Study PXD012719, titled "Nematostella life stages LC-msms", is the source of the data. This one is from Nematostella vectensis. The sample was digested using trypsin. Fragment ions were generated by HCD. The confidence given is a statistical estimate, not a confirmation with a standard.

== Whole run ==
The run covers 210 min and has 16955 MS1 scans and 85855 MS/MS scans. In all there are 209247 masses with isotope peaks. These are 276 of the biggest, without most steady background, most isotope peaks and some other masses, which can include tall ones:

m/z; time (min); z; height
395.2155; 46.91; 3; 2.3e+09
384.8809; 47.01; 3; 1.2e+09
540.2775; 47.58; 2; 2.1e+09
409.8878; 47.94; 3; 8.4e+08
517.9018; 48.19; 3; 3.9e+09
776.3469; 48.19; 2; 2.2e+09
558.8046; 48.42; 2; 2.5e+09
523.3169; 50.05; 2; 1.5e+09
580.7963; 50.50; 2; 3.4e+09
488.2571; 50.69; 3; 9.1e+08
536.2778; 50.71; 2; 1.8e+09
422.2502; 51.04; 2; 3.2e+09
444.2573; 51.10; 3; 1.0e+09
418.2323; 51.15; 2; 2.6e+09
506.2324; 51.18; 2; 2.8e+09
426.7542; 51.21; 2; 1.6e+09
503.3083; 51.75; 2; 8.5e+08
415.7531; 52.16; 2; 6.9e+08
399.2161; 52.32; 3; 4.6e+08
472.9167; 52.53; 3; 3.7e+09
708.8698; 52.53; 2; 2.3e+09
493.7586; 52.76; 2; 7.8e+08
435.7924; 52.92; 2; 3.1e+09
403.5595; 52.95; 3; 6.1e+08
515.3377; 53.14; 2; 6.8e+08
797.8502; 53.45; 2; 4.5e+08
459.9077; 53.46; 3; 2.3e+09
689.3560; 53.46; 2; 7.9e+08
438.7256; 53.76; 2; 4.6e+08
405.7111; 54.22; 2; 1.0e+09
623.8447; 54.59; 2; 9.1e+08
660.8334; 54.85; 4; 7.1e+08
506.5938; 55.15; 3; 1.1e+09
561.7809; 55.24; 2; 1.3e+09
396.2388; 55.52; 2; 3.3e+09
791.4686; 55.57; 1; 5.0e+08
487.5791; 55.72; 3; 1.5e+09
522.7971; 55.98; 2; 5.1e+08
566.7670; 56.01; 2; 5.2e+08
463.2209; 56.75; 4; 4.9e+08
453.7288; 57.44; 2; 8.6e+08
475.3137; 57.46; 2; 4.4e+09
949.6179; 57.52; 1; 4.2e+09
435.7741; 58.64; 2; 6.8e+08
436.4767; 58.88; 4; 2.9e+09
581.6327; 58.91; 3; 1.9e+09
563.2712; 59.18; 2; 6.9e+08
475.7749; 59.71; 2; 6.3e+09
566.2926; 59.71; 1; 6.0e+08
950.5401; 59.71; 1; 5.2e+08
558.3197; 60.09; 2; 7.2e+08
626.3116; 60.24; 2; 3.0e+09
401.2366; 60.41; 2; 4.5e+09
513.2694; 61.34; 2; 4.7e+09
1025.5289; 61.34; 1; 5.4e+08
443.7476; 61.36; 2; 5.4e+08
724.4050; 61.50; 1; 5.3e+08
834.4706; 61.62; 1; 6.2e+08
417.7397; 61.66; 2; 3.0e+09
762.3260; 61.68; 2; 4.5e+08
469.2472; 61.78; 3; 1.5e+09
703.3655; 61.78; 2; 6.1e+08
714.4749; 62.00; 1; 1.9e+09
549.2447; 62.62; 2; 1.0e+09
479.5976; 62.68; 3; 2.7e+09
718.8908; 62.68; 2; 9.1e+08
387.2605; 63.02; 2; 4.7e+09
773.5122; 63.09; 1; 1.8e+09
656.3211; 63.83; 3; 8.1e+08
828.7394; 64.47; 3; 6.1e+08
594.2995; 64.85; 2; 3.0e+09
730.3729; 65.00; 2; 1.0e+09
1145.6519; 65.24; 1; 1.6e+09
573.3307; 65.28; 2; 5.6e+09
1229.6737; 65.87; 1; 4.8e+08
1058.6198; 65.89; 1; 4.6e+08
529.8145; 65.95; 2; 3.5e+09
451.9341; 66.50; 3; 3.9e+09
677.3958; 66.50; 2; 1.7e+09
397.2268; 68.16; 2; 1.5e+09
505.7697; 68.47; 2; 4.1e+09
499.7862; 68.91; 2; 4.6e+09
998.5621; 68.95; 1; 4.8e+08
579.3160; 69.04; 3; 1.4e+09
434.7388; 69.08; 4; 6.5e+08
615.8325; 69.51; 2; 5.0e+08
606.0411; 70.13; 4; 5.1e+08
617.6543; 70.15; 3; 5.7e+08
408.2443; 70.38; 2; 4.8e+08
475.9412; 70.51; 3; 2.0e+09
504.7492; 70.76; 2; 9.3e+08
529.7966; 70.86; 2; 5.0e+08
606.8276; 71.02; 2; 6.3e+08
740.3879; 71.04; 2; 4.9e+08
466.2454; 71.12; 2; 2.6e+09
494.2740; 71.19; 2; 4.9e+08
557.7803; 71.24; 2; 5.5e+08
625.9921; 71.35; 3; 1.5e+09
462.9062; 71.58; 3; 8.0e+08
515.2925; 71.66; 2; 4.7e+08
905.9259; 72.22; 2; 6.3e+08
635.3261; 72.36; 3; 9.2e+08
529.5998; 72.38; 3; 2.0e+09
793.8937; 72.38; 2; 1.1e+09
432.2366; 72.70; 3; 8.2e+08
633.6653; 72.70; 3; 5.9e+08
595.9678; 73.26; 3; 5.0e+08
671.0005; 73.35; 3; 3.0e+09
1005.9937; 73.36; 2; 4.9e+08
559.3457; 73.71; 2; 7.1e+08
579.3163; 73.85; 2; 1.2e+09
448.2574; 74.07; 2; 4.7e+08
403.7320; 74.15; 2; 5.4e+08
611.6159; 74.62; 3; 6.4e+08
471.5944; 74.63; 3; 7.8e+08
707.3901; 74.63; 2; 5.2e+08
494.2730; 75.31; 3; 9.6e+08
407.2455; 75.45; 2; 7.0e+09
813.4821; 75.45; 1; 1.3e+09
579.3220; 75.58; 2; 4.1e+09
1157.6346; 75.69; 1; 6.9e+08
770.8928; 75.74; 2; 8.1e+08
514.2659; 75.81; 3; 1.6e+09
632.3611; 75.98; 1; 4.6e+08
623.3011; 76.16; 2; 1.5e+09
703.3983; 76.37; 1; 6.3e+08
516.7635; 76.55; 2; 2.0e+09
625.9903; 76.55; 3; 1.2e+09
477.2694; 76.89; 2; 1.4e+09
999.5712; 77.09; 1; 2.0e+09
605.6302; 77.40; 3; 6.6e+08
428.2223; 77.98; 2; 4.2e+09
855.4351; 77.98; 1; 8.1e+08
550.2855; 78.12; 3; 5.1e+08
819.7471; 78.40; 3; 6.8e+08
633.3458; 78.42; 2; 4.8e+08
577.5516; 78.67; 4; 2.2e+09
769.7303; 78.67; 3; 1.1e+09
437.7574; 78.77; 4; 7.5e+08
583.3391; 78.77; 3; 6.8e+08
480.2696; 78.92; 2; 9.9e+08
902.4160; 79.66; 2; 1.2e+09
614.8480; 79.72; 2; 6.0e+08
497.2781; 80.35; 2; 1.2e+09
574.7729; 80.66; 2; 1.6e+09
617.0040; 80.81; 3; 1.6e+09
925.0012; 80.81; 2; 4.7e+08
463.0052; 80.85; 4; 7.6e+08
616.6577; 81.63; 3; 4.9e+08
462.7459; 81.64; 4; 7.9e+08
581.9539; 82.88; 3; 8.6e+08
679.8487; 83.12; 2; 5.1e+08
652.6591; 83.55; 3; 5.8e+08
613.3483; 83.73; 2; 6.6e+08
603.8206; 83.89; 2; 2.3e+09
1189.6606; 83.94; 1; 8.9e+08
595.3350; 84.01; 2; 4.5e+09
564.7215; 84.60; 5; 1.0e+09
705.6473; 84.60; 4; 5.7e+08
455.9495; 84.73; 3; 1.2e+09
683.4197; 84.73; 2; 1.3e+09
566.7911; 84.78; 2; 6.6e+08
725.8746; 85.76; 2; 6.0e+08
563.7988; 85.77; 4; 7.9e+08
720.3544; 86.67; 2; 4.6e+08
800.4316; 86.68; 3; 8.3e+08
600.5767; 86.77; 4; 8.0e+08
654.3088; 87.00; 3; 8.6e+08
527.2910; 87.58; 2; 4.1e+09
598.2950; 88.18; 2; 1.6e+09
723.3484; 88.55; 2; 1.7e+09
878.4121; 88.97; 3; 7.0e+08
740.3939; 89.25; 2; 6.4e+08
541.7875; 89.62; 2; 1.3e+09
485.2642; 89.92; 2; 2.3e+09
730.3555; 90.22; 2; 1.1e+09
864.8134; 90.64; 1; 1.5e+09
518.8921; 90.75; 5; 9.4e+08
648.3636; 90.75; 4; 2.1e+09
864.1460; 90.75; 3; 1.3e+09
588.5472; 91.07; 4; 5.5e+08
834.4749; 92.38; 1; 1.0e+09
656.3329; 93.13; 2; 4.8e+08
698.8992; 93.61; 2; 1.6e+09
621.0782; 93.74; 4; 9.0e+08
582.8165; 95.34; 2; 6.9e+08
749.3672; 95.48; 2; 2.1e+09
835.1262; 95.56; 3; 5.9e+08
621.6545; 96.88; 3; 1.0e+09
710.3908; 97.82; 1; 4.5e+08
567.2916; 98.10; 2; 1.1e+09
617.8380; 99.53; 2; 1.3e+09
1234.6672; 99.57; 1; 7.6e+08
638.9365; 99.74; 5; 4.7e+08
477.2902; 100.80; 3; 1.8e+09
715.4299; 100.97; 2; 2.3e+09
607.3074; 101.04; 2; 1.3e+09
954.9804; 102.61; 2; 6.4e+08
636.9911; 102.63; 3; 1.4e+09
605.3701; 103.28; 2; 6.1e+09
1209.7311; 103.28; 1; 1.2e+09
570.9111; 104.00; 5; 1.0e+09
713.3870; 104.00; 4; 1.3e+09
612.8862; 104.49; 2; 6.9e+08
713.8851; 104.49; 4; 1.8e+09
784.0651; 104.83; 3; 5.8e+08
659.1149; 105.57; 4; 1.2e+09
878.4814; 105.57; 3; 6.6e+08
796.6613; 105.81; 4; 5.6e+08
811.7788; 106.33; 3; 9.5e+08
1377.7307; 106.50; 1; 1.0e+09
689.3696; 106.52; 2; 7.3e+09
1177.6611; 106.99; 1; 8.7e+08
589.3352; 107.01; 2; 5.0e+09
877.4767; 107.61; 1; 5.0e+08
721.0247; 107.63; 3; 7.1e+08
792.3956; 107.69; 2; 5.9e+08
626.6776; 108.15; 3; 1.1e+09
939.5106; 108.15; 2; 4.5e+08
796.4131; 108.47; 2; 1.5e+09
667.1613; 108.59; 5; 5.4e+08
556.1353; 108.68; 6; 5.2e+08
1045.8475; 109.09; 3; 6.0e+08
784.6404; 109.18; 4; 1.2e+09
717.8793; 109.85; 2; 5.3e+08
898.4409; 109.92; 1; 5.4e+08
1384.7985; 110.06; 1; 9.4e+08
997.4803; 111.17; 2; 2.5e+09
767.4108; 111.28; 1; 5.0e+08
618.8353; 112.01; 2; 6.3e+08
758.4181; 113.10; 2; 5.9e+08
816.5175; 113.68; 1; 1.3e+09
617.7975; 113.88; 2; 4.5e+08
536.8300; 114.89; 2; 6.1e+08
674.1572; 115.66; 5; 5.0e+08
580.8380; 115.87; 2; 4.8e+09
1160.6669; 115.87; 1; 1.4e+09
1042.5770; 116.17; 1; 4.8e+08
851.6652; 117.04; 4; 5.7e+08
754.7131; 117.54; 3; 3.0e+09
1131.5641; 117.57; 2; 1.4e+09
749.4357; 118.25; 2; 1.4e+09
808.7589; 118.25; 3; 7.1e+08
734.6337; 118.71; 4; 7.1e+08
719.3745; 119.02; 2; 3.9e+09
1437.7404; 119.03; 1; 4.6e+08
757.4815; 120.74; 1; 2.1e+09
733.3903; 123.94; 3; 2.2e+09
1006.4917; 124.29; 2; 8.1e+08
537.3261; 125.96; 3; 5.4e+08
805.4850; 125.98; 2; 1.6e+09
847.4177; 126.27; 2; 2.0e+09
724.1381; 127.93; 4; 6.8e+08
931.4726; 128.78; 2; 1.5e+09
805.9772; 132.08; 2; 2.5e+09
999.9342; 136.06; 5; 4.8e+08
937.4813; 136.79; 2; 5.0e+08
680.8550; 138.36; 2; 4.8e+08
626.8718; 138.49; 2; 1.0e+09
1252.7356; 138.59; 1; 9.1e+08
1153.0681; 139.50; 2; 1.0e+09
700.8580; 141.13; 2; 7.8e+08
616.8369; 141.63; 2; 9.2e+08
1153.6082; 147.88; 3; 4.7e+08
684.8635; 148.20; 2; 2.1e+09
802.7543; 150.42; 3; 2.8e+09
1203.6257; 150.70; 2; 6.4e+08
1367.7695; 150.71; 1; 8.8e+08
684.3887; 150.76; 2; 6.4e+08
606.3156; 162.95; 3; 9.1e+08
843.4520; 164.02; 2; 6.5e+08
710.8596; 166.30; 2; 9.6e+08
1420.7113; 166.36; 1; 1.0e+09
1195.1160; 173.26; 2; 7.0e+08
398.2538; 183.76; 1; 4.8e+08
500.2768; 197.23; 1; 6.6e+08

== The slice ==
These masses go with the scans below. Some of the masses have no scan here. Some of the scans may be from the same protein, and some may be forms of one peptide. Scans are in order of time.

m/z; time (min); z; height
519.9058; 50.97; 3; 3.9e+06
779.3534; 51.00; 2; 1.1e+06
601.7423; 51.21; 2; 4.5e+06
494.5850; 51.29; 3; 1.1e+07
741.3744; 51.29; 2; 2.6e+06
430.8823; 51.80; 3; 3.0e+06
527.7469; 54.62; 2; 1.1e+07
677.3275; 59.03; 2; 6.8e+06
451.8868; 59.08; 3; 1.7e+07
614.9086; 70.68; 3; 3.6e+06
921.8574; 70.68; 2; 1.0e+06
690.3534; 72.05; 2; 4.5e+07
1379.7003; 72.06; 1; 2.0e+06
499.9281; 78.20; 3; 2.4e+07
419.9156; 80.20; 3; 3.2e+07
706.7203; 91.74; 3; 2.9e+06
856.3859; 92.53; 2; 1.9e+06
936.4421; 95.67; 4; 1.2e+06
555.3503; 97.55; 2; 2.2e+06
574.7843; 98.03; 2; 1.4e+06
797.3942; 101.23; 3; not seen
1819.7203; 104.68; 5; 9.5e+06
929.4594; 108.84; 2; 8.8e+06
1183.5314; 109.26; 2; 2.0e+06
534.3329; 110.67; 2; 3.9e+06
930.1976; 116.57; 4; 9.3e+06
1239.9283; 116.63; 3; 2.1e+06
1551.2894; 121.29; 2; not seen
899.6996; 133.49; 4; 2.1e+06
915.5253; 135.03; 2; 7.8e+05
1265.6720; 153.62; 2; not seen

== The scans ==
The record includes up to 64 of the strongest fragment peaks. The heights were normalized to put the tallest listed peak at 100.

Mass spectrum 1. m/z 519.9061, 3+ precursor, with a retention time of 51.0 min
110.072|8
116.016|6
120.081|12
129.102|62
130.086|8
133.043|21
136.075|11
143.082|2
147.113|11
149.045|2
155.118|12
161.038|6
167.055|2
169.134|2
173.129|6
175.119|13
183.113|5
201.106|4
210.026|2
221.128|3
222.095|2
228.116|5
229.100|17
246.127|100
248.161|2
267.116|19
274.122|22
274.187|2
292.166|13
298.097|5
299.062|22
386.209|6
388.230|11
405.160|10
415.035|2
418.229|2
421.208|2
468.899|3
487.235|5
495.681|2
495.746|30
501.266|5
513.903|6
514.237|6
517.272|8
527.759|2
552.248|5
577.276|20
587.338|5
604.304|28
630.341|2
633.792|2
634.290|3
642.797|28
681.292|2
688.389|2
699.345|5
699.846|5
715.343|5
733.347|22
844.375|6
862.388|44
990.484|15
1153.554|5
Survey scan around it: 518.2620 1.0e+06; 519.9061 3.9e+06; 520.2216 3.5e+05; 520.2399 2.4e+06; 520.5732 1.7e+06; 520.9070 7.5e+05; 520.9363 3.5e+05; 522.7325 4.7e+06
Top candidate: C[Carbamidomethyl]LMYKEESENVR, 0.99
Protein: Protein DD3-3 (NEMVEDRAFT_v1g239646, A7RNS1)
Fragment ions: 175.119 = y1; 274.187 = y2; 388.230 = y3; 517.272 = y4; 604.304 = y5; 733.347 = y6; 862.388 = y7; 990.484 = y8; 495.746 = y8^2+; 1153.554 = y9; 577.276 = y9^2+; 642.797 = y10^2+; 699.345 = y11^2+; 274.122 = b2; 405.160 = b3; 715.343 = y6-18; 844.375 = y7-18; 487.235 = y8-17^2+; 633.792 = y10-18^2+; 634.290 = y10-17^2+; 133.043 = a1; 246.127 = a2; 513.903 = parent-18^3+; 292.166 = internal-YK; 421.208 = internal-YKE; 552.248 = internal-MYKE; 136.075 = immonium Y; 514.237 = parent-18^3+ isotope; 699.846 = y11^2+ isotope

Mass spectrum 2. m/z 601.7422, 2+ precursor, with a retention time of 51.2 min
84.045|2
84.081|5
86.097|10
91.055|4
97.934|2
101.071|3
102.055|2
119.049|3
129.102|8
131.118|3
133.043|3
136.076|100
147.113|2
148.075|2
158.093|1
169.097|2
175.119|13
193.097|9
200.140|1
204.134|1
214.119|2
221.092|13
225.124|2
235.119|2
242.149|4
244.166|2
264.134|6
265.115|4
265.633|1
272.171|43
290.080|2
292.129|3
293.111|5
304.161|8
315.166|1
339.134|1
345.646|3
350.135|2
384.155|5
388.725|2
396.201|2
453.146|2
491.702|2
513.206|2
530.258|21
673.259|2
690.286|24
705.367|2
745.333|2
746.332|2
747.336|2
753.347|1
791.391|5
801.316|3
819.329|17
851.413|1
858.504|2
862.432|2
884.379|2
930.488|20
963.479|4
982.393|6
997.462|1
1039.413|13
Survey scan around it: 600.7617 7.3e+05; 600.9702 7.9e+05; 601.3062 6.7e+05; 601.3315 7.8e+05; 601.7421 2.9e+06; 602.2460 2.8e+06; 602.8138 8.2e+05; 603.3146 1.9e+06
Top candidate: YGYEC[Carbamidomethyl]PEER, 0.99
Protein: Protein DD3-3 (NEMVEDRAFT_v1g239646, A7RNS1)
Fragment ions: 175.119 = y1; 304.161 = y2; 530.258 = y4; 265.633 = y4^2+; 690.286 = y5; 345.646 = y5^2+; 819.329 = y6; 982.393 = y7; 491.702 = y7^2+; 1039.413 = y8; 221.092 = b2; 384.155 = b3; 158.093 = y1-17; 673.259 = y5-17; 801.316 = y6-18; 193.097 = a2; 290.080 = internal-EC[Carbamidomethyl]; 293.111 = internal-YE; 350.135 = internal-GYE; 453.146 = internal-YEC[Carbamidomethyl]; 84.045 = immonium E-18; 102.055 = immonium E; 133.043 = immonium C(cam); 136.076 = immonium Y

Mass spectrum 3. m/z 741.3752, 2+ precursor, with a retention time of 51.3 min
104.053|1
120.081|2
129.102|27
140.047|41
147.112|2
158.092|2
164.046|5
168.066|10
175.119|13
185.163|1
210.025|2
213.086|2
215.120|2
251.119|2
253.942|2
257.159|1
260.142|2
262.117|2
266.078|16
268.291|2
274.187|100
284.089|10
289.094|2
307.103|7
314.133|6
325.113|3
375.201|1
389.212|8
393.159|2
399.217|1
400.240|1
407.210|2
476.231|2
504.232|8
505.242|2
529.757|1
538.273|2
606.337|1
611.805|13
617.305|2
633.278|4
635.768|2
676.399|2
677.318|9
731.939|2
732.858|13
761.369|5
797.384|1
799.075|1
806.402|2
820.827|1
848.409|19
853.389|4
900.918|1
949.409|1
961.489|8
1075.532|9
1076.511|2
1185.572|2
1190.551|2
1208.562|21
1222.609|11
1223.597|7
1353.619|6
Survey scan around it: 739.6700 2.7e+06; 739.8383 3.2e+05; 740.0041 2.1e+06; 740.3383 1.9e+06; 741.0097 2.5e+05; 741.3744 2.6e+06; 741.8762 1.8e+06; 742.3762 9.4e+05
Top candidate: KMFNLSKEDDVR, 0.99
Protein: 40S ribosomal protein S6 (NEMVEDRAFT_v1g245093, A7SGC3)
Fragment ions: 175.119 = y1; 274.187 = y2; 389.212 = y3; 504.232 = y4; 633.278 = y5; 761.369 = y6; 848.409 = y7; 961.489 = y8; 1075.532 = y9; 538.273 = y9^2+; 1222.609 = y10; 611.805 = y10^2+; 677.318 = y11^2+; 260.142 = b2; 407.210 = b3; 1208.562 = b10; 158.092 = y1-17; 257.159 = y2-17; 529.757 = y9-17^2+; 617.305 = b5-17; 1076.511 = b9-17; 1190.551 = b10-18; 732.858 = parent-17^2+; 262.117 = internal-FN; 375.201 = internal-FNL; 393.159 = internal-MFN; 104.053 = immonium M; 120.081 = immonium F

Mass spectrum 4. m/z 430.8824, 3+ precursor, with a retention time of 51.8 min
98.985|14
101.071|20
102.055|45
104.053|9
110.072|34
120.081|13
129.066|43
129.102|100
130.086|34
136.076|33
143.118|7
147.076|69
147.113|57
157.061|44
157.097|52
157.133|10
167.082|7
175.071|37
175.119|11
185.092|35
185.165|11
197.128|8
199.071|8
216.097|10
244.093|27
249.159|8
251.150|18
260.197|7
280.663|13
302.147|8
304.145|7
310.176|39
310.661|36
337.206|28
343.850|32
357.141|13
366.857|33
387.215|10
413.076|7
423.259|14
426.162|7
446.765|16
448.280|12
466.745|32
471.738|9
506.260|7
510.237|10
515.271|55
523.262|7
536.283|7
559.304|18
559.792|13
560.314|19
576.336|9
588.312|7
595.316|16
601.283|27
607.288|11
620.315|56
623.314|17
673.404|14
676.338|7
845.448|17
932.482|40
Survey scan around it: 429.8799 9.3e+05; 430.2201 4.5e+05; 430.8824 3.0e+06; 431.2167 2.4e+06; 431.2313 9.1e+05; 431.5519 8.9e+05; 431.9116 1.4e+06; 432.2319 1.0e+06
Top candidate: SSSPSGDLHIYK, 0.99
Protein: Caspase-3 (NEMVEDRAFT_v1g234845, A7S364)
Fragment ions: 147.113 = y1; 310.176 = y2; 423.259 = y3; 560.314 = y4; 280.663 = y4^2+; 673.404 = y5; 337.206 = y5^2+; 845.448 = y7; 932.482 = y8; 466.745 = y8^2+; 515.271 = y9^2+; 343.850 = y9^3+; 175.071 = b2; 129.102 = y1-18; 130.086 = y1-17; 157.061 = b2-18; 244.093 = b3-18; 147.076 = a2; 157.097 = internal-SP-28; 167.082 = internal-SP-18; 185.092 = internal-SP; 251.150 = internal-LH; 357.141 = internal-PSGD; 110.072 = immonium H; 136.076 = immonium Y

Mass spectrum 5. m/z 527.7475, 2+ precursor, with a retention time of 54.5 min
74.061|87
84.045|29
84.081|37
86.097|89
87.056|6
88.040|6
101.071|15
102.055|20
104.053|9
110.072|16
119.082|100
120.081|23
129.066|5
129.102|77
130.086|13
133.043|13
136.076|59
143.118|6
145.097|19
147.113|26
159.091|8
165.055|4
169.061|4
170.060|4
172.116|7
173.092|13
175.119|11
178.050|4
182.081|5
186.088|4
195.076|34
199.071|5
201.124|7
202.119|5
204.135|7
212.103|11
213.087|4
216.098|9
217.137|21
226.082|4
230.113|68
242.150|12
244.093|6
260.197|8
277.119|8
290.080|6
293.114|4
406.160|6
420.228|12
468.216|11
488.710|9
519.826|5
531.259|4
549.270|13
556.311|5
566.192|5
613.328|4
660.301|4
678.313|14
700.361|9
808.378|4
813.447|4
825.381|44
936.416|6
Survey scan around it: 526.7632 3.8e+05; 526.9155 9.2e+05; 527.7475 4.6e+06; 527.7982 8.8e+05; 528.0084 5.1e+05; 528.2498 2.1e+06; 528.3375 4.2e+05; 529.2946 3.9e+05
Top candidate: TQFEEC[Carbamidomethyl]LK, 0.99
Protein: Uncharacterized protein (NEMVEDRAFT_v1g240988, A7RVK1)
Fragment ions: 147.113 = y1; 260.197 = y2; 420.228 = y3; 549.270 = y4; 678.313 = y5; 825.381 = y6; 230.113 = b2; 129.102 = y1-18; 130.086 = y1-17; 531.259 = y4-18; 660.301 = y5-18; 936.416 = y7-17; 468.216 = y7-18^2+; 212.103 = b2-18; 213.087 = b2-17; 74.061 = a1; 202.119 = a2; 277.119 = internal-FE; 290.080 = internal-EC[Carbamidomethyl]; 406.160 = internal-FEE; 566.192 = internal-FEEC[Carbamidomethyl]; 84.045 = immonium E-18; 84.081 = immonium K-17; 86.097 = immonium L/I; 101.071 = immonium Q; 102.055 = immonium E; 120.081 = immonium F; 133.043 = immonium C(cam)

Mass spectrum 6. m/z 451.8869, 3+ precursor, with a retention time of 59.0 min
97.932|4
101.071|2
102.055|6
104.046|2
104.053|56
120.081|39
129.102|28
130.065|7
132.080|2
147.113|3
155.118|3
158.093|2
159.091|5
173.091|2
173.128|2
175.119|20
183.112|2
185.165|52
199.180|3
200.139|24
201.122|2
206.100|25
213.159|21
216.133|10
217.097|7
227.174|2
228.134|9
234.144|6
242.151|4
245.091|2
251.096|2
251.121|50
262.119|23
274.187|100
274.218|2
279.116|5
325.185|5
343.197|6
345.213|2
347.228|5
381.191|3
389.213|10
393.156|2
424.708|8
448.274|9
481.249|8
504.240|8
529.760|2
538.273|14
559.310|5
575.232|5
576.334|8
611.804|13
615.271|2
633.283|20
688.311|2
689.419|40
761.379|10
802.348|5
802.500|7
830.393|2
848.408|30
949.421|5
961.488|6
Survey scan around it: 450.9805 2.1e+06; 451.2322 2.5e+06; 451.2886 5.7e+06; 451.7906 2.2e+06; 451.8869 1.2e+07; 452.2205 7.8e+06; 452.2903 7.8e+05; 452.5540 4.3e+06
Relative to scan 3, this peptide measures about 128.10 Da lighter. The peaks in common include that scan's y3, y4, y5, y6, y7, y8, y9^2+ and y10^2+. Moved by the same mass: that scan's b3 to 279.116 (b2 here).
Top candidate: MFNLSKEDDVR, 0.99
Protein: 40S ribosomal protein S6 (NEMVEDRAFT_v1g245093, A7SGC3)
Fragment ions: 175.119 = y1; 274.187 = y2; 389.213 = y3; 504.240 = y4; 633.283 = y5; 761.379 = y6; 381.191 = y6^2+; 848.408 = y7; 424.708 = y7^2+; 961.488 = y8; 481.249 = y8^2+; 538.273 = y9^2+; 611.804 = y10^2+; 279.116 = b2; 393.156 = b3; 158.093 = y1-17; 615.271 = y5-18; 830.393 = y7-18; 529.760 = y9-17^2+; 251.121 = a2; 173.128 = internal-LS-28; 183.112 = internal-LS-18; 200.139 = internal-NL-28; 201.122 = internal-LS; 216.133 = internal-SK; 228.134 = internal-NL; 262.119 = internal-FN; 102.055 = immonium E; 104.053 = immonium M; 120.081 = immonium F
Further peaks fit a co-eluting peptide: VLLQTISK (2+, m/z 451.29): 147.113 = y1; 213.159 = b2; 234.144 = y2; 347.228 = y3; 448.274 = y4; 576.334 = y5; 689.419 = y6; 802.500 = y7

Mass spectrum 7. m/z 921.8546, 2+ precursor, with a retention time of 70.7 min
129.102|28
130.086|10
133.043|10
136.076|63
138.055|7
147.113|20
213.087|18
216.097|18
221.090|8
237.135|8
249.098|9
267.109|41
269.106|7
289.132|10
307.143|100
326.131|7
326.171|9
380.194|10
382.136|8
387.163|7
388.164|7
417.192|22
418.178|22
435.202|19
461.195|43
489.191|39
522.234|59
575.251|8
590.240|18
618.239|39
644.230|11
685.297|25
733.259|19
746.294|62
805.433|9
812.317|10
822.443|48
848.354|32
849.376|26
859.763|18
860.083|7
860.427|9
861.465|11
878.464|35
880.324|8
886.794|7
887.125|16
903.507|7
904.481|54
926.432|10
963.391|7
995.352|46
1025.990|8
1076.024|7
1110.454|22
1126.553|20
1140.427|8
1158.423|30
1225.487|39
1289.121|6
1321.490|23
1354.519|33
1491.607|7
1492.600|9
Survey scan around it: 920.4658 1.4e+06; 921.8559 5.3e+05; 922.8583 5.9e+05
Top candidate: YGMHEDFDYYSQC[Carbamidomethyl]K, 0.99
Protein: Protein DD3-3 (NEMVEDRAFT_v1g239646, A7RNS1)
Fragment ions: 147.113 = y1; 307.143 = y2; 435.202 = y3; 522.234 = y4; 685.297 = y5; 848.354 = y6; 963.391 = y7; 1110.454 = y8; 1225.487 = y9; 1354.519 = y10; 1491.607 = y11; 746.294 = y11^2+; 221.090 = b2; 489.191 = b4; 618.239 = b5; 733.259 = b6; 880.324 = b7; 995.352 = b8; 1158.423 = b9; 1321.490 = b10; 129.102 = y1-18; 130.086 = y1-17; 289.132 = y2-18; 417.192 = y3-18; 418.178 = y3-17; 1140.427 = b9-18; 461.195 = a4; 590.240 = a5; 216.097 = internal-SQ; 249.098 = internal-HE-18; 267.109 = internal-HE; 269.106 = internal-MH; 382.136 = internal-HED; 133.043 = immonium C(cam); 136.076 = immonium Y; 1492.600 = y11 isotope

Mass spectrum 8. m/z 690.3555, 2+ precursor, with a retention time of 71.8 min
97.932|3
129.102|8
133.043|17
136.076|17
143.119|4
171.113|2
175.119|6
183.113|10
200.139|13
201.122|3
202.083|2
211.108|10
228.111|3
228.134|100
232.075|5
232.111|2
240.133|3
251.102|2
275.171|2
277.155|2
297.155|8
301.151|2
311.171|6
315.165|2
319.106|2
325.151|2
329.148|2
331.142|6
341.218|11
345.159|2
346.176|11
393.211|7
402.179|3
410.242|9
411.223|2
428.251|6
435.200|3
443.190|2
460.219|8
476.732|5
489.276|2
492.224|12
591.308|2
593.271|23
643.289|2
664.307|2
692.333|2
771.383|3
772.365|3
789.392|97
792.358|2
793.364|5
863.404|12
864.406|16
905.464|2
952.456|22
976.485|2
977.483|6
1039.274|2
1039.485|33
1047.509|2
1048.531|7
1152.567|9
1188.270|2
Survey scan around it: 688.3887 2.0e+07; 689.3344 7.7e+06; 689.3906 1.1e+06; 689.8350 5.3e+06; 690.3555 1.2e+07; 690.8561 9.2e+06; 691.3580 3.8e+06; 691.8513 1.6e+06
Top candidate: LNISYPVTGC[Carbamidomethyl]QK, 0.99
Protein: 40S ribosomal protein S6 (NEMVEDRAFT_v1g245093, A7SGC3)
Fragment ions: 275.171 = y2; 435.200 = y3; 492.224 = y4; 593.271 = y5; 692.333 = y6; 789.392 = y7; 952.456 = y8; 476.732 = y8^2+; 1039.485 = y9; 1152.567 = y10; 228.134 = b2; 341.218 = b3; 428.251 = b4; 591.308 = b5; 129.102 = y1-18; 771.383 = y7-18; 772.365 = y7-17; 211.108 = b2-17; 410.242 = b4-18; 411.223 = b4-17; 200.139 = a2; 183.113 = internal-IS-18; 201.122 = internal-IS; 251.102 = internal-SY; 297.155 = internal-NIS-18; 315.165 = internal-NIS; 319.106 = internal-TGC[Carbamidomethyl]; 643.289 = internal-PVTGC[Carbamidomethyl]Q; 133.043 = immonium C(cam); 136.076 = immonium Y

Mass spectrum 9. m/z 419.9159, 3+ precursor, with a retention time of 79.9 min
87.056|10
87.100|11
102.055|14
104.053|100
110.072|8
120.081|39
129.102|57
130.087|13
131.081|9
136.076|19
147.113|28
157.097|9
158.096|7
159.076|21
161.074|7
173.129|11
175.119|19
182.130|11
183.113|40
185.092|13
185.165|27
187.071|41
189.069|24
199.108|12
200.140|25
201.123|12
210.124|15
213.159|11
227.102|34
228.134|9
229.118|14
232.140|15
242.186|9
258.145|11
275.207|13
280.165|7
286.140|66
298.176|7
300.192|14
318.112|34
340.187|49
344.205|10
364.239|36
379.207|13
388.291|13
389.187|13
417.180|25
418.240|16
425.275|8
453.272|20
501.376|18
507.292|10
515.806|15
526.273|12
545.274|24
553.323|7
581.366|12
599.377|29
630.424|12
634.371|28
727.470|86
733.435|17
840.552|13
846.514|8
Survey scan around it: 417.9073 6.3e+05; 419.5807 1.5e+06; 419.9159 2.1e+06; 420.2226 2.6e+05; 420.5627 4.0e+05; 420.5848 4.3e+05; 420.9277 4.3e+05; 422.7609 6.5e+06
Top candidate: QVPSIVSMLRK, 0.99
Protein: Caspase-3 (NEMVEDRAFT_v1g234845, A7S364)
Fragment ions: 147.113 = y1; 634.371 = y5; 733.435 = y6; 846.514 = y7; 515.806 = y9^2+; 344.205 = y9^3+; 228.134 = b2; 129.102 = y1-18; 130.087 = y1-17; 210.124 = b2-18; 507.292 = b5-18; 200.140 = a2; 104.053 = immonium M

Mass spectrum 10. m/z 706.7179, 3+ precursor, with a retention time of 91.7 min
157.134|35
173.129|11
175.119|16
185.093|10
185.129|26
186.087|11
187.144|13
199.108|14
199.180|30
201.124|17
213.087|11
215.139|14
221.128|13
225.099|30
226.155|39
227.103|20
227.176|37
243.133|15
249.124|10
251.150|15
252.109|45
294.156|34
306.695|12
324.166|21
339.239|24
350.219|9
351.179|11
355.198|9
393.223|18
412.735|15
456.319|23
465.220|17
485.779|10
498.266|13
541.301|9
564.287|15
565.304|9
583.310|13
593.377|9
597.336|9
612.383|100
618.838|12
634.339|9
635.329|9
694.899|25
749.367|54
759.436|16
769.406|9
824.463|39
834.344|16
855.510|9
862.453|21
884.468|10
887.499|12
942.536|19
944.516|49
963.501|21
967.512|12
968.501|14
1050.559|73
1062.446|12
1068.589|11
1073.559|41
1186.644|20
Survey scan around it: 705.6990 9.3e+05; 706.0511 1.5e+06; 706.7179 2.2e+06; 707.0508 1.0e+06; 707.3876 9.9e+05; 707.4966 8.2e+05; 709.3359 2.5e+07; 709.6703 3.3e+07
Top candidate: ALTSLEDPKIPEPDPLVQR, 0.90
Protein: Methylmalonic aciduria type A protein, mitochondrial (NEMVEDRAFT_v1g196427, A7RFI9)
Fragment ions: 175.119 = y1; 612.383 = y5; 306.695 = y5^2+; 824.463 = y7; 412.735 = y7^2+; 1050.559 = y9; 694.899 = y12^2+; 967.512 = y17^2+; 185.129 = b2; 1068.589 = b10; 355.198 = b4-18; 157.134 = a2; 339.239 = internal-PKI

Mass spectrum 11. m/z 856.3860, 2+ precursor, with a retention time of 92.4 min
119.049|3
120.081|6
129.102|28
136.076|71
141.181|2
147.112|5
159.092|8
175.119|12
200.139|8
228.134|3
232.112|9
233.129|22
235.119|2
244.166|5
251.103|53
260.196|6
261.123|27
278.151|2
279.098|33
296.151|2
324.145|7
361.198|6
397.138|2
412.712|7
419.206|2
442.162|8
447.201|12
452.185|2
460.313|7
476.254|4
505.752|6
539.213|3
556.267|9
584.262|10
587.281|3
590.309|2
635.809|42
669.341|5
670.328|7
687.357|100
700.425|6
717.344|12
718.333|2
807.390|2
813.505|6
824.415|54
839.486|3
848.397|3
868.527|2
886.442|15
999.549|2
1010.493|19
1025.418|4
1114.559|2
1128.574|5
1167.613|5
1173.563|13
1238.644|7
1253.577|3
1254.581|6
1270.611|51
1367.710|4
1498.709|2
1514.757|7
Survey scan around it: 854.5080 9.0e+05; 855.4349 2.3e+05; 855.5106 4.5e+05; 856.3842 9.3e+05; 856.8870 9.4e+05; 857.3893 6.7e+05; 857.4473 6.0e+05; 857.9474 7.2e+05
Top candidate: DYYPYWHPTQWR, 0.99
Protein: Protein DD3-3 (NEMVEDRAFT_v1g239646, A7RNS1)
Fragment ions: 175.119 = y1; 361.198 = y2; 590.309 = y4; 687.357 = y5; 824.415 = y6; 412.712 = y6^2+; 1010.493 = y7; 505.752 = y7^2+; 1173.563 = y8; 587.281 = y8^2+; 1270.611 = y9; 635.809 = y9^2+; 717.344 = y10^2+; 279.098 = b2; 442.162 = b3; 539.213 = b4; 1025.418 = b7; 669.341 = y5-18; 670.328 = y5-17; 807.390 = y6-17; 1253.577 = y9-17; 251.103 = a2; 233.129 = internal-YP-28; 235.119 = internal-HP; 261.123 = internal-YP; 296.151 = internal-WH-28; 324.145 = internal-WH; 447.201 = internal-PYW; 584.262 = internal-PYWH; 136.076 = immonium Y; 159.092 = immonium W

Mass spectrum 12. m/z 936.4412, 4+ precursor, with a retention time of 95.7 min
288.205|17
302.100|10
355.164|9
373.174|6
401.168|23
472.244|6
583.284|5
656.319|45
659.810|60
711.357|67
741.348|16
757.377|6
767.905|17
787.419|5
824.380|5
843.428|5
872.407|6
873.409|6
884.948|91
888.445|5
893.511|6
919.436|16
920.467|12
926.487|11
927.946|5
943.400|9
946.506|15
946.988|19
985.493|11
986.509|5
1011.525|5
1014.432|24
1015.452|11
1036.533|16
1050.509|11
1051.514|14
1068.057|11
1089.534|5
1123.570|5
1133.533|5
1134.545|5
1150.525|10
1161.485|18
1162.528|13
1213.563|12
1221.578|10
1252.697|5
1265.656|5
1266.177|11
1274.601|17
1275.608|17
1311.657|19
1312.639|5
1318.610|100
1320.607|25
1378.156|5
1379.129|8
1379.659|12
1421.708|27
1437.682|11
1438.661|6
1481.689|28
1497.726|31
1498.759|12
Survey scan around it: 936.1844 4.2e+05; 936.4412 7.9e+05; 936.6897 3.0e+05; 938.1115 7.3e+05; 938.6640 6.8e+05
Top candidate: VEGDVGDSIIPNNKEAC[Carbamidomethyl]EAFLYPADDDSDSAIKGK via the M+3 peak, 0.55
Protein: Protein DD3-3 (NEMVEDRAFT_v1g239646, A7RNS1), if the peptide is right
Fragment ions: 920.467 = y9; 1150.525 = y11; 1221.578 = y12; 1318.610 = y13; 659.810 = y13^2+; 1481.689 = y14; 741.348 = y14^2+; 1378.156 = y25^2+; 401.168 = b4; 872.407 = b9; 985.493 = b10; 787.419 = y8-18; 1320.607 = y24-18^2+; 1421.708 = b14-17; 711.357 = b14-17^2+; 373.174 = a4; 302.100 = internal-EGD; 583.284 = internal-PNNKE; 873.409 = b9 isotope

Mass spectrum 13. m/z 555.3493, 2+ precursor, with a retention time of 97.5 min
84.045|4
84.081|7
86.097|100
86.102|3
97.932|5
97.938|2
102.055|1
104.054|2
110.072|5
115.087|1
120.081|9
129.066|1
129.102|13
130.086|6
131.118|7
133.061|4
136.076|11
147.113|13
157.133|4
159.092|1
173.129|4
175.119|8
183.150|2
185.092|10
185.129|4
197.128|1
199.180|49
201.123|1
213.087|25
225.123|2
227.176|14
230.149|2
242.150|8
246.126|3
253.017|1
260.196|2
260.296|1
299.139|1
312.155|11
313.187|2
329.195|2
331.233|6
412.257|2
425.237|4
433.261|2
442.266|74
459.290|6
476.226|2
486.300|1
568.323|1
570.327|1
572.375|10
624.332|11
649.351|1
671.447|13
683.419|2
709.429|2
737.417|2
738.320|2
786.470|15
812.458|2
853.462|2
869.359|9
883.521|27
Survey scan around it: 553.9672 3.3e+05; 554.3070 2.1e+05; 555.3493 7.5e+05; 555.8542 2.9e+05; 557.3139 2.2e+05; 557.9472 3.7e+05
Top candidate: LLPDVIQAIK, 0.99
Protein: Uncharacterized protein (NEMVEDRAFT_v1g124011, A7SMR4)
Fragment ions: 147.113 = y1; 260.196 = y2; 331.233 = y3; 459.290 = y4; 572.375 = y5; 671.447 = y6; 786.470 = y7; 883.521 = y8; 442.266 = y8^2+; 227.176 = b2; 129.102 = y1-18; 130.086 = y1-17; 433.261 = y8-18^2+; 199.180 = a2; 157.133 = internal-AI-28; 185.092 = internal-PD-28; 185.129 = internal-AI; 213.087 = internal-PD; 242.150 = internal-IQ; 312.155 = internal-PDV; 313.187 = internal-IQA; 412.257 = internal-VIQA; 425.237 = internal-LPDV; 624.332 = internal-PDVIQA; 84.045 = immonium Q-17; 84.081 = immonium K-17; 86.097 = immonium L/I

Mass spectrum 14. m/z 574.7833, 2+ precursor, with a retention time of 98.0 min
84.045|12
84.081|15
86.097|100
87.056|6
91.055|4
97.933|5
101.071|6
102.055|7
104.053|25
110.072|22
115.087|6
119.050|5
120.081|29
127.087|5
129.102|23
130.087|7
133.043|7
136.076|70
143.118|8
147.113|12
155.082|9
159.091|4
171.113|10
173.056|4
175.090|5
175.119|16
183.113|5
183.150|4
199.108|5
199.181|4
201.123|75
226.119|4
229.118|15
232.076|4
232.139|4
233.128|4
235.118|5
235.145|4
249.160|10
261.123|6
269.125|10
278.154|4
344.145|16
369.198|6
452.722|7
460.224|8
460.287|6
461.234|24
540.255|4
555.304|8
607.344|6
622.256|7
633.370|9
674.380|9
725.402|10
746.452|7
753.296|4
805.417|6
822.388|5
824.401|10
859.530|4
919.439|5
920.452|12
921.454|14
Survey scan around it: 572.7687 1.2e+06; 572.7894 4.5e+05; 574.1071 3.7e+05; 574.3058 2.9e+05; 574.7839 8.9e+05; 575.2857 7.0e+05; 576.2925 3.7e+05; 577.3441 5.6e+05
Top candidate: DLDMVDAITR, 0.98
Protein: Uncharacterized protein (NEMVEDRAFT_v1g210670, A7SDN7)
Fragment ions: 175.119 = y1; 460.287 = y4; 674.380 = y6; 805.417 = y7; 920.452 = y8; 229.118 = b2; 344.145 = b3; 201.123 = a2; 86.097 = immonium L/I; 104.053 = immonium M; 921.454 = y8 isotope

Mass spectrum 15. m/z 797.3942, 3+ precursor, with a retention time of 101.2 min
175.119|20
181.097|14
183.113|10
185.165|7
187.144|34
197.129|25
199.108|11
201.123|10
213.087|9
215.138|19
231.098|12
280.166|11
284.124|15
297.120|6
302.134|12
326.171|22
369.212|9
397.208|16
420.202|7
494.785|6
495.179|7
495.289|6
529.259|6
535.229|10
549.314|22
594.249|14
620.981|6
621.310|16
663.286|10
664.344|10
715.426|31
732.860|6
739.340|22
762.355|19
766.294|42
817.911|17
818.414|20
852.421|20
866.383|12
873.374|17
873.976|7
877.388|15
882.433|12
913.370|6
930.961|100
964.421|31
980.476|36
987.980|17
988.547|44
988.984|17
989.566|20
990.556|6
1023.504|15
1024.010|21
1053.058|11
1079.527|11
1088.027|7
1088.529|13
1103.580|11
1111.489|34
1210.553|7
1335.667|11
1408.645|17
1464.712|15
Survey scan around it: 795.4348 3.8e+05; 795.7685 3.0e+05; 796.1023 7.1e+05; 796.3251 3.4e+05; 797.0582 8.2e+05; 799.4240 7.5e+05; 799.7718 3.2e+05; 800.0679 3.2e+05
Top candidate: LTEANPEGIETMDPVKDFNIR via the M+1 peak, 0.99
Protein: Uncharacterized protein (NEMVEDRAFT_v1g210670, A7SDN7)
Fragment ions: 175.119 = y1; 549.314 = y4; 664.344 = y5; 988.547 = y8; 494.785 = y8^2+; 1103.580 = y9; 1335.667 = y11; 1464.712 = y12; 732.860 = y12^2+; 817.911 = y14^2+; 882.433 = y15^2+; 930.961 = y16^2+; 987.980 = y17^2+; 1023.504 = y18^2+; 1088.027 = y19^2+; 215.138 = b2; 529.259 = b5; 197.129 = b2-18; 326.171 = b3-18; 397.208 = b4-18; 187.144 = a2; 213.087 = internal-DP; 231.098 = internal-TE; 284.124 = internal-PEG; 302.134 = internal-TEA; 495.289 = y8^2+ isotope; 818.414 = y14^2+ isotope; 1024.010 = y18^2+ isotope; 1088.529 = y19^2+ isotope

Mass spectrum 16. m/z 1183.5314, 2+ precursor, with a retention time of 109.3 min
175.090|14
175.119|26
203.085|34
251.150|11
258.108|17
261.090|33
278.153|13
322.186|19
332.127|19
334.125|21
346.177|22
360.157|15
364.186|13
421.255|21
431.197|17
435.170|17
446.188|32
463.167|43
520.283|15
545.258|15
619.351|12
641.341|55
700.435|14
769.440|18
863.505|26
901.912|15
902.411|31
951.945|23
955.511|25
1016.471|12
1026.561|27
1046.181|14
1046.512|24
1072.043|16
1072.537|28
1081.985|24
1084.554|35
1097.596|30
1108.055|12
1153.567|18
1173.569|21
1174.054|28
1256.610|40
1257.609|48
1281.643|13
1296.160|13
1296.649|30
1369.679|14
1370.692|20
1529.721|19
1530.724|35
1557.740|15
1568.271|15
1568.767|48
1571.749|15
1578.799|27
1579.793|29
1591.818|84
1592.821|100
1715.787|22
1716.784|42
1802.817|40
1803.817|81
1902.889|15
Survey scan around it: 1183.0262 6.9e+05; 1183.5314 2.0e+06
Top candidate: MAMEVSGEC[Carbamidomethyl]LGDEWKGYVFR via the M+2 peak, 0.99
Protein: 40S ribosomal protein S6 (NEMVEDRAFT_v1g245093, A7SGC3)
Fragment ions: 175.119 = y1; 322.186 = y2; 421.255 = y3; 641.341 = y5; 769.440 = y6; 955.511 = y7; 1084.554 = y8; 1256.610 = y10; 1369.679 = y11; 1529.721 = y12; 1715.787 = y14; 1802.817 = y15; 901.912 = y15^2+; 203.085 = b2; 334.125 = b3; 463.167 = b4; 175.090 = a2; 435.170 = a4; 332.127 = internal-AME; 360.157 = internal-MEV; 431.197 = internal-AMEV; 902.411 = y15^2+ isotope; 1257.609 = y10 isotope; 1370.692 = y11 isotope; 1530.724 = y12 isotope; 1716.784 = y14 isotope; 1803.817 = y15 isotope

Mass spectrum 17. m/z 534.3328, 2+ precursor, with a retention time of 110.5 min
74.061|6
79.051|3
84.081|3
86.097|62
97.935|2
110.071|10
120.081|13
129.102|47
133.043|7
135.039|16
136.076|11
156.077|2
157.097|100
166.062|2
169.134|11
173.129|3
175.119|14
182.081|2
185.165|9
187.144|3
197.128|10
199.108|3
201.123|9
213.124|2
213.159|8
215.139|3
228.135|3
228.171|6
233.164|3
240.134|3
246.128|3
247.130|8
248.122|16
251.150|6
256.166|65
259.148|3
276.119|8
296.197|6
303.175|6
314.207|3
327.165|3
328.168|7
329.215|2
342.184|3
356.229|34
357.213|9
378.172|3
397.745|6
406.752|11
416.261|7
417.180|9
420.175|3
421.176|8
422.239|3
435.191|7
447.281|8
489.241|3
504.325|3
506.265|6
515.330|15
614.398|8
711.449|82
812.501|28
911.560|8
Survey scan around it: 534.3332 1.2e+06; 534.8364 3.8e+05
Top candidate: [Carbamyl]-LVTPVVLQR, 0.85
Protein: 40S ribosomal protein S6 (NEMVEDRAFT_v1g245093, A7SGC3)
Fragment ions: 175.119 = y1; 303.175 = y2; 416.261 = y3; 515.330 = y4; 614.398 = y5; 711.449 = y6; 356.229 = y6^2+; 812.501 = y7; 406.752 = y7^2+; 911.560 = y8; 157.097 = b1; 256.166 = b2; 357.213 = b3; 397.745 = y7-18^2+; 447.281 = y8-18^2+; 129.102 = a1; 228.171 = a2; 329.215 = a3; 169.134 = internal-PV-28; 173.129 = internal-VT-28; 185.165 = internal-VL-28; 197.128 = internal-PV; 199.108 = internal-TP; 201.123 = internal-VT; 213.159 = internal-VL; 296.197 = internal-PVV; 74.061 = immonium T; 86.097 = immonium L/I

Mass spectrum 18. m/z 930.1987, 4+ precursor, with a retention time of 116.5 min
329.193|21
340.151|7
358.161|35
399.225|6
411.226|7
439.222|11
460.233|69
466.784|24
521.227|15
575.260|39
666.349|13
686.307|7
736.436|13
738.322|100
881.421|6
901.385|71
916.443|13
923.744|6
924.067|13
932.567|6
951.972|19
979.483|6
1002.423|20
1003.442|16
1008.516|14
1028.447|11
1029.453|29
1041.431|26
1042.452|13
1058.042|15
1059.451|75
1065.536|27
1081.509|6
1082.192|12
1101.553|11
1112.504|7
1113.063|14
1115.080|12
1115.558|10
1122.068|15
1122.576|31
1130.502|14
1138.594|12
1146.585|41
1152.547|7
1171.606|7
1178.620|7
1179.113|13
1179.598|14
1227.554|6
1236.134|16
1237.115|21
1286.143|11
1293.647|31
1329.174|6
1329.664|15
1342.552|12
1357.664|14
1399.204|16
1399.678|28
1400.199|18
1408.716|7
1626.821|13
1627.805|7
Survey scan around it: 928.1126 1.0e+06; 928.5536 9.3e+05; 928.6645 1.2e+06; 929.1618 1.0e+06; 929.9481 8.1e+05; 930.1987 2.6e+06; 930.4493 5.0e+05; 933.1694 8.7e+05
Top candidate: EDLVNLALNRPNQLHGELSELDDAGTYYDMGPR via the M+2 peak, 0.90
Protein: Protein DD3-3 (NEMVEDRAFT_v1g239646, A7RNS1)
Fragment ions: 329.193 = y3; 460.233 = y4; 575.260 = y5; 738.322 = y6; 901.385 = y7; 1002.423 = y8; 1059.451 = y9; 1130.502 = y10; 358.161 = b3; 1122.068 = b20^2+; 1178.620 = b21^2+; 1236.134 = b22^2+; 1293.647 = b23^2+; 1329.174 = b24^2+; 1357.664 = b25^2+; 1041.431 = y9-18; 521.227 = y9-18^2+; 1112.504 = y10-18; 1342.552 = y12-18; 340.151 = b3-18; 439.222 = b4-18; 666.349 = b6-18; 1113.063 = b20-18^2+; 1399.204 = b26-18^2+; 1399.678 = b26-17^2+; 1122.576 = b20^2+ isotope; 1179.113 = b21^2+ isotope; 1329.664 = b24^2+ isotope

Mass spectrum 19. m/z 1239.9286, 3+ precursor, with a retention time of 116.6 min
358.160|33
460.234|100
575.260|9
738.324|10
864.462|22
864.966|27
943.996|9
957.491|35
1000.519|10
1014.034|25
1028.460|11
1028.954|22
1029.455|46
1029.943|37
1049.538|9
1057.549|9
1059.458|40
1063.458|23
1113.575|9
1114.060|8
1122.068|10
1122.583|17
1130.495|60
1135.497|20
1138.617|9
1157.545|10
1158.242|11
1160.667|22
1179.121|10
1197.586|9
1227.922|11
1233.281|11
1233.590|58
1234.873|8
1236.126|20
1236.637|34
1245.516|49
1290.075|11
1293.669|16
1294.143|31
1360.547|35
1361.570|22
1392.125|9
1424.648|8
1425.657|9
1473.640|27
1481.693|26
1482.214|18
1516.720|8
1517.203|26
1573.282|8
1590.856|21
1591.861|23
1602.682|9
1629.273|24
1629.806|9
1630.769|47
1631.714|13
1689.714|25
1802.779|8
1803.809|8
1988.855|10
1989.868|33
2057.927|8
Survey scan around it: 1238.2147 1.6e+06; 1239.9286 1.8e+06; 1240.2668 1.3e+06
Top candidate: EDLVNLALNRPNQLHGELSELDDAGTYYDMGPR via the M+2 peak, 0.95
Protein: Protein DD3-3 (NEMVEDRAFT_v1g239646, A7RNS1)
Fragment ions: 460.234 = y4; 575.260 = y5; 738.324 = y6; 1059.458 = y9; 1130.495 = y10; 1245.516 = y11; 1360.547 = y12; 1473.640 = y13; 1602.682 = y14; 1689.714 = y15; 1802.779 = y16; 1988.855 = y18; 1063.458 = y19^2+; 1424.648 = y25^2+; 1516.720 = y27^2+; 358.160 = b3; 1138.617 = b10; 1590.856 = b14; 864.462 = b15^2+; 957.491 = b17^2+; 1014.034 = b18^2+; 1057.549 = b19^2+; 1122.068 = b20^2+; 1236.126 = b22^2+; 1113.575 = b20-17^2+; 1233.590 = parent-17^3+; 864.966 = b15^2+ isotope; 1236.637 = b22^2+ isotope; 1591.861 = b14 isotope; 1989.868 = y18 isotope

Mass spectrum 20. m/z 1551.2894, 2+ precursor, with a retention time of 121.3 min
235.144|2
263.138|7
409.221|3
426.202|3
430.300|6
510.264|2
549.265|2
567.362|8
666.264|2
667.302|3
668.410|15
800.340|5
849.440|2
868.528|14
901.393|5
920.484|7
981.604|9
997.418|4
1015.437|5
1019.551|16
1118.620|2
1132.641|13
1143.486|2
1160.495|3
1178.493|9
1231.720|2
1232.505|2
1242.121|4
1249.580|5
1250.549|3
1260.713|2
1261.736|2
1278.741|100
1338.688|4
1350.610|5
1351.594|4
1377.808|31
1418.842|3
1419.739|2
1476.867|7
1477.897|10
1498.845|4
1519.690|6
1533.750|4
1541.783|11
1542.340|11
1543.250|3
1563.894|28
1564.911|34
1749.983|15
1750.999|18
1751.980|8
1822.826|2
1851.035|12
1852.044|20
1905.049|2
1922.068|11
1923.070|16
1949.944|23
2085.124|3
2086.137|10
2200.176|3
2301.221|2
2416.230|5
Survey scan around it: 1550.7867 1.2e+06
Top candidate: VYYSTADTNYATWSVVPAEISITHAVIK via the M+2 peak, 0.99
Protein: Protein DD3-3 (NEMVEDRAFT_v1g239646, A7RNS1)
Fragment ions: 430.300 = y4; 567.362 = y5; 668.410 = y6; 868.528 = y8; 981.604 = y9; 1278.741 = y12; 1377.808 = y13; 1476.867 = y14; 1563.894 = y15; 1749.983 = y16; 1851.035 = y17; 1922.068 = y18; 2085.124 = y19; 263.138 = b2; 426.202 = b3; 800.340 = b7; 901.393 = b8; 1015.437 = b9; 1178.493 = b10; 1260.713 = y12-18; 1261.736 = y12-17; 1905.049 = y18-17; 667.302 = b6-18; 997.418 = b9-18; 1160.495 = b10-18; 1232.505 = b11-17; 235.144 = a2; 1541.783 = parent-17^2+; 409.221 = internal-THAV; 1750.999 = y16 isotope; 1852.044 = y17 isotope; 1923.070 = y18 isotope; 2086.137 = y19 isotope

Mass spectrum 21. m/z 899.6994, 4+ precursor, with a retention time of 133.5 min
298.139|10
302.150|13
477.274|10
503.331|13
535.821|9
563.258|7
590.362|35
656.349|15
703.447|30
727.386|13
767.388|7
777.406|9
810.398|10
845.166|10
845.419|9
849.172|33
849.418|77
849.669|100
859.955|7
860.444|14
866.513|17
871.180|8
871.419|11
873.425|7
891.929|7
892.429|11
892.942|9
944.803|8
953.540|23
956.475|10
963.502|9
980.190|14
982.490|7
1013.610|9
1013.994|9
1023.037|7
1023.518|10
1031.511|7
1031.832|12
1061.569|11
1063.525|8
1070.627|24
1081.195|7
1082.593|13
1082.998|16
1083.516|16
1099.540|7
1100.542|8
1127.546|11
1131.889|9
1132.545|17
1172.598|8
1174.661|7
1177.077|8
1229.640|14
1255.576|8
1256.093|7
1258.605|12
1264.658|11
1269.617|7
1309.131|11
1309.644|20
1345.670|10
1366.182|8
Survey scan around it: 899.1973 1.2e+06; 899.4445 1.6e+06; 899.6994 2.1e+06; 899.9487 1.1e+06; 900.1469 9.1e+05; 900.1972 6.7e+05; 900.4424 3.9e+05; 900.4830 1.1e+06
Top candidate: ISPGFFNTLTYVEVDKYSTSDFESYLSSIKR via the M+2 peak, 0.98
Protein: Protein DD3-3 (NEMVEDRAFT_v1g239646, A7RNS1)
Fragment ions: 503.331 = y4; 590.362 = y5; 703.447 = y6; 866.513 = y7; 953.540 = y8; 477.274 = y8^2+; 1082.593 = y9; 1229.640 = y10; 810.398 = y14^2+; 891.929 = y15^2+; 1127.546 = y19^2+; 1177.077 = y20^2+; 1258.605 = y21^2+; 1309.131 = y22^2+; 982.490 = y25^3+; 1099.540 = y28^3+; 1131.889 = y29^3+; 849.172 = y29^4+; 1031.511 = b18^2+; 302.150 = internal-PGF; 563.258 = internal-PGFFN; 849.418 = y29^4+ isotope; 849.669 = y29^4+ 2nd isotope; 892.429 = y15^2+ isotope

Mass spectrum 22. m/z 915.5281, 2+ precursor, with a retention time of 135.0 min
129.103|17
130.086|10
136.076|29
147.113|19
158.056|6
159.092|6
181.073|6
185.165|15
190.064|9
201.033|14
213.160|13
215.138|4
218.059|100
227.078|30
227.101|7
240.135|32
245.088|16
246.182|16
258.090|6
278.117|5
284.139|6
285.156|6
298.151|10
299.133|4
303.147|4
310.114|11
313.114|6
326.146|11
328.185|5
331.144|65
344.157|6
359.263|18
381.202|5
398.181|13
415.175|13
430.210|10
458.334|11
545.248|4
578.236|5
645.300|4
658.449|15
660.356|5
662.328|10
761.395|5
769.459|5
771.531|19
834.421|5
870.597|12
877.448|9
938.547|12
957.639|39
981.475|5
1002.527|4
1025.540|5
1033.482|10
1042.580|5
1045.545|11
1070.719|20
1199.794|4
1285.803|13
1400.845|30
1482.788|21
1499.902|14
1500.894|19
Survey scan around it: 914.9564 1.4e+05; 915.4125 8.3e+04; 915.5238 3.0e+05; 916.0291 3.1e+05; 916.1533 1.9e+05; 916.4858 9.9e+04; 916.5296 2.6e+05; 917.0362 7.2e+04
Top candidate: GC[Carbamidomethyl]IVDSQLSVLSLVIVK, 0.99
Protein: 40S ribosomal protein S6 (NEMVEDRAFT_v1g245093, A7SGC3)
Fragment ions: 147.113 = y1; 246.182 = y2; 359.263 = y3; 458.334 = y4; 658.449 = y6; 771.531 = y7; 870.597 = y8; 957.639 = y9; 1070.719 = y10; 1285.803 = y12; 1400.845 = y13; 1499.902 = y14; 218.059 = b2; 331.144 = b3; 430.210 = b4; 545.248 = b5; 129.103 = y1-18; 130.086 = y1-17; 190.064 = a2; 303.147 = a3; 185.165 = internal-IV-28; 213.160 = internal-IV; 328.185 = internal-IVD; 1500.894 = y14 isotope

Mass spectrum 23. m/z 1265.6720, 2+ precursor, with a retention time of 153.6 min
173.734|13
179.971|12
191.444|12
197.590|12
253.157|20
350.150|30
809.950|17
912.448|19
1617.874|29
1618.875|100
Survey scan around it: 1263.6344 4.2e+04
Top candidate: YWIYWVPAQYVDAIKDTVLGK via the M+2 peak, 0.50; or YWIYWVPAQ[Deamidated]YVDAIKDTVLGK via the M+1 peak, 0.05
Protein: Ubiquitin-like domain-containing protein (NEMVEDRAFT_v1g93761, A7RUD6), if the peptide is right
Fragment ions (best match): 1617.874 = y15; 350.150 = b2; 1618.875 = y15 isotope

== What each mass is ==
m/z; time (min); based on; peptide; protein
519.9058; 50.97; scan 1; C[Carbamidomethyl]LMYKEESENVR; Protein DD3-3 (A7RNS1)
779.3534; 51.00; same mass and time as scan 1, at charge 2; C[Carbamidomethyl]LMYKEESENVR; Protein DD3-3 (A7RNS1)
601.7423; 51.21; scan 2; YGYEC[Carbamidomethyl]PEER; Protein DD3-3 (A7RNS1)
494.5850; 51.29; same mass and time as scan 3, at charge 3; KMFNLSKEDDVR; 40S ribosomal protein S6 (A7SGC3)
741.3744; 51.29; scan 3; KMFNLSKEDDVR; 40S ribosomal protein S6 (A7SGC3)
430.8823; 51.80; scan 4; SSSPSGDLHIYK; Caspase-3 (A7S364)
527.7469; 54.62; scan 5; TQFEEC[Carbamidomethyl]LK; Uncharacterized protein (A7RVK1)
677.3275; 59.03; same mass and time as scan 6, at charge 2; MFNLSKEDDVR; 40S ribosomal protein S6 (A7SGC3)
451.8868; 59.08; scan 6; MFNLSKEDDVR; 40S ribosomal protein S6 (A7SGC3)
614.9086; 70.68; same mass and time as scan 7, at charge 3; YGMHEDFDYYSQC[Carbamidomethyl]K; Protein DD3-3 (A7RNS1)
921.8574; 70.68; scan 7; YGMHEDFDYYSQC[Carbamidomethyl]K; Protein DD3-3 (A7RNS1)
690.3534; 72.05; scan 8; LNISYPVTGC[Carbamidomethyl]QK; 40S ribosomal protein S6 (A7SGC3)
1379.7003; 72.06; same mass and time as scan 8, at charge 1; LNISYPVTGC[Carbamidomethyl]QK; 40S ribosomal protein S6 (A7SGC3)
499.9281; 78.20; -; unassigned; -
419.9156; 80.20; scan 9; QVPSIVSMLRK; Caspase-3 (A7S364)
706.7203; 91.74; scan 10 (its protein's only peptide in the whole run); ALTSLEDPKIPEPDPLVQR; Methylmalonic aciduria type A protein, mitochondrial (A7RFI9) (rests on one peptide)
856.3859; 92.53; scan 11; DYYPYWHPTQWR; Protein DD3-3 (A7RNS1)
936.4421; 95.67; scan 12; VEGDVGDSIIPNNKEAC[Carbamidomethyl]EAFLYPADDDSDSAIKGK via the M+3 peak (uncertain); Protein DD3-3 (A7RNS1), if the peptide is right
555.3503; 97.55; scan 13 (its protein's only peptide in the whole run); LLPDVIQAIK; Uncharacterized protein (A7SMR4) (rests on one peptide)
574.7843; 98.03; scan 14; DLDMVDAITR; Uncharacterized protein (A7SDN7)
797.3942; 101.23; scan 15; LTEANPEGIETMDPVKDFNIR via the M+1 peak; Uncharacterized protein (A7SDN7)
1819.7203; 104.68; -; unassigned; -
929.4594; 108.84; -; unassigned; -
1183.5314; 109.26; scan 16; MAMEVSGEC[Carbamidomethyl]LGDEWKGYVFR via the M+2 peak; 40S ribosomal protein S6 (A7SGC3)
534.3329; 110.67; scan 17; [Carbamyl]-LVTPVVLQR; 40S ribosomal protein S6 (A7SGC3)
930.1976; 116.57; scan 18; EDLVNLALNRPNQLHGELSELDDAGTYYDMGPR via the M+2 peak; Protein DD3-3 (A7RNS1)
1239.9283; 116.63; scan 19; EDLVNLALNRPNQLHGELSELDDAGTYYDMGPR via the M+2 peak; Protein DD3-3 (A7RNS1)
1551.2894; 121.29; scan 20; VYYSTADTNYATWSVVPAEISITHAVIK via the M+2 peak; Protein DD3-3 (A7RNS1)
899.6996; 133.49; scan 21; ISPGFFNTLTYVEVDKYSTSDFESYLSSIKR via the M+2 peak; Protein DD3-3 (A7RNS1)
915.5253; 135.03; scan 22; GC[Carbamidomethyl]IVDSQLSVLSLVIVK; 40S ribosomal protein S6 (A7SGC3)
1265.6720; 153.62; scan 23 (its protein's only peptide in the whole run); YWIYWVPAQYVDAIKDTVLGK via the M+2 peak (uncertain); Ubiquitin-like domain-containing protein (A7RUD6), if the peptide is right (rests on one peptide)

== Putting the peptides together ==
- Scans 1, 2, 7, 11, 18, 19, 20 and 21: 7 peptides of Protein DD3-3 (NEMVEDRAFT_v1g239646, A7RNS1). These scans cover residues 124-137, 169-189, 201-212, 507-539, 594-624 and 668-695 of its 707 residues. Scan 12 may belong here too.
- Scans 3, 6, 8, 16, 17 and 22: 6 peptides of 40S ribosomal protein S6 (NEMVEDRAFT_v1g245093, A7SGC3). These scans cover residues 3-14, 32-51, 99-115, 143-154 and 180-188 of its 245 residues.
- Scans 4 and 9: 2 peptides of Caspase-3 (NEMVEDRAFT_v1g234845, A7S364). These scans cover residues 138-149 and 370-380 of its 392 residues.
- Scans 14 and 15: 2 peptides of Uncharacterized protein (NEMVEDRAFT_v1g210670, A7SDN7). These scans cover residues 683-713 of its 950 residues.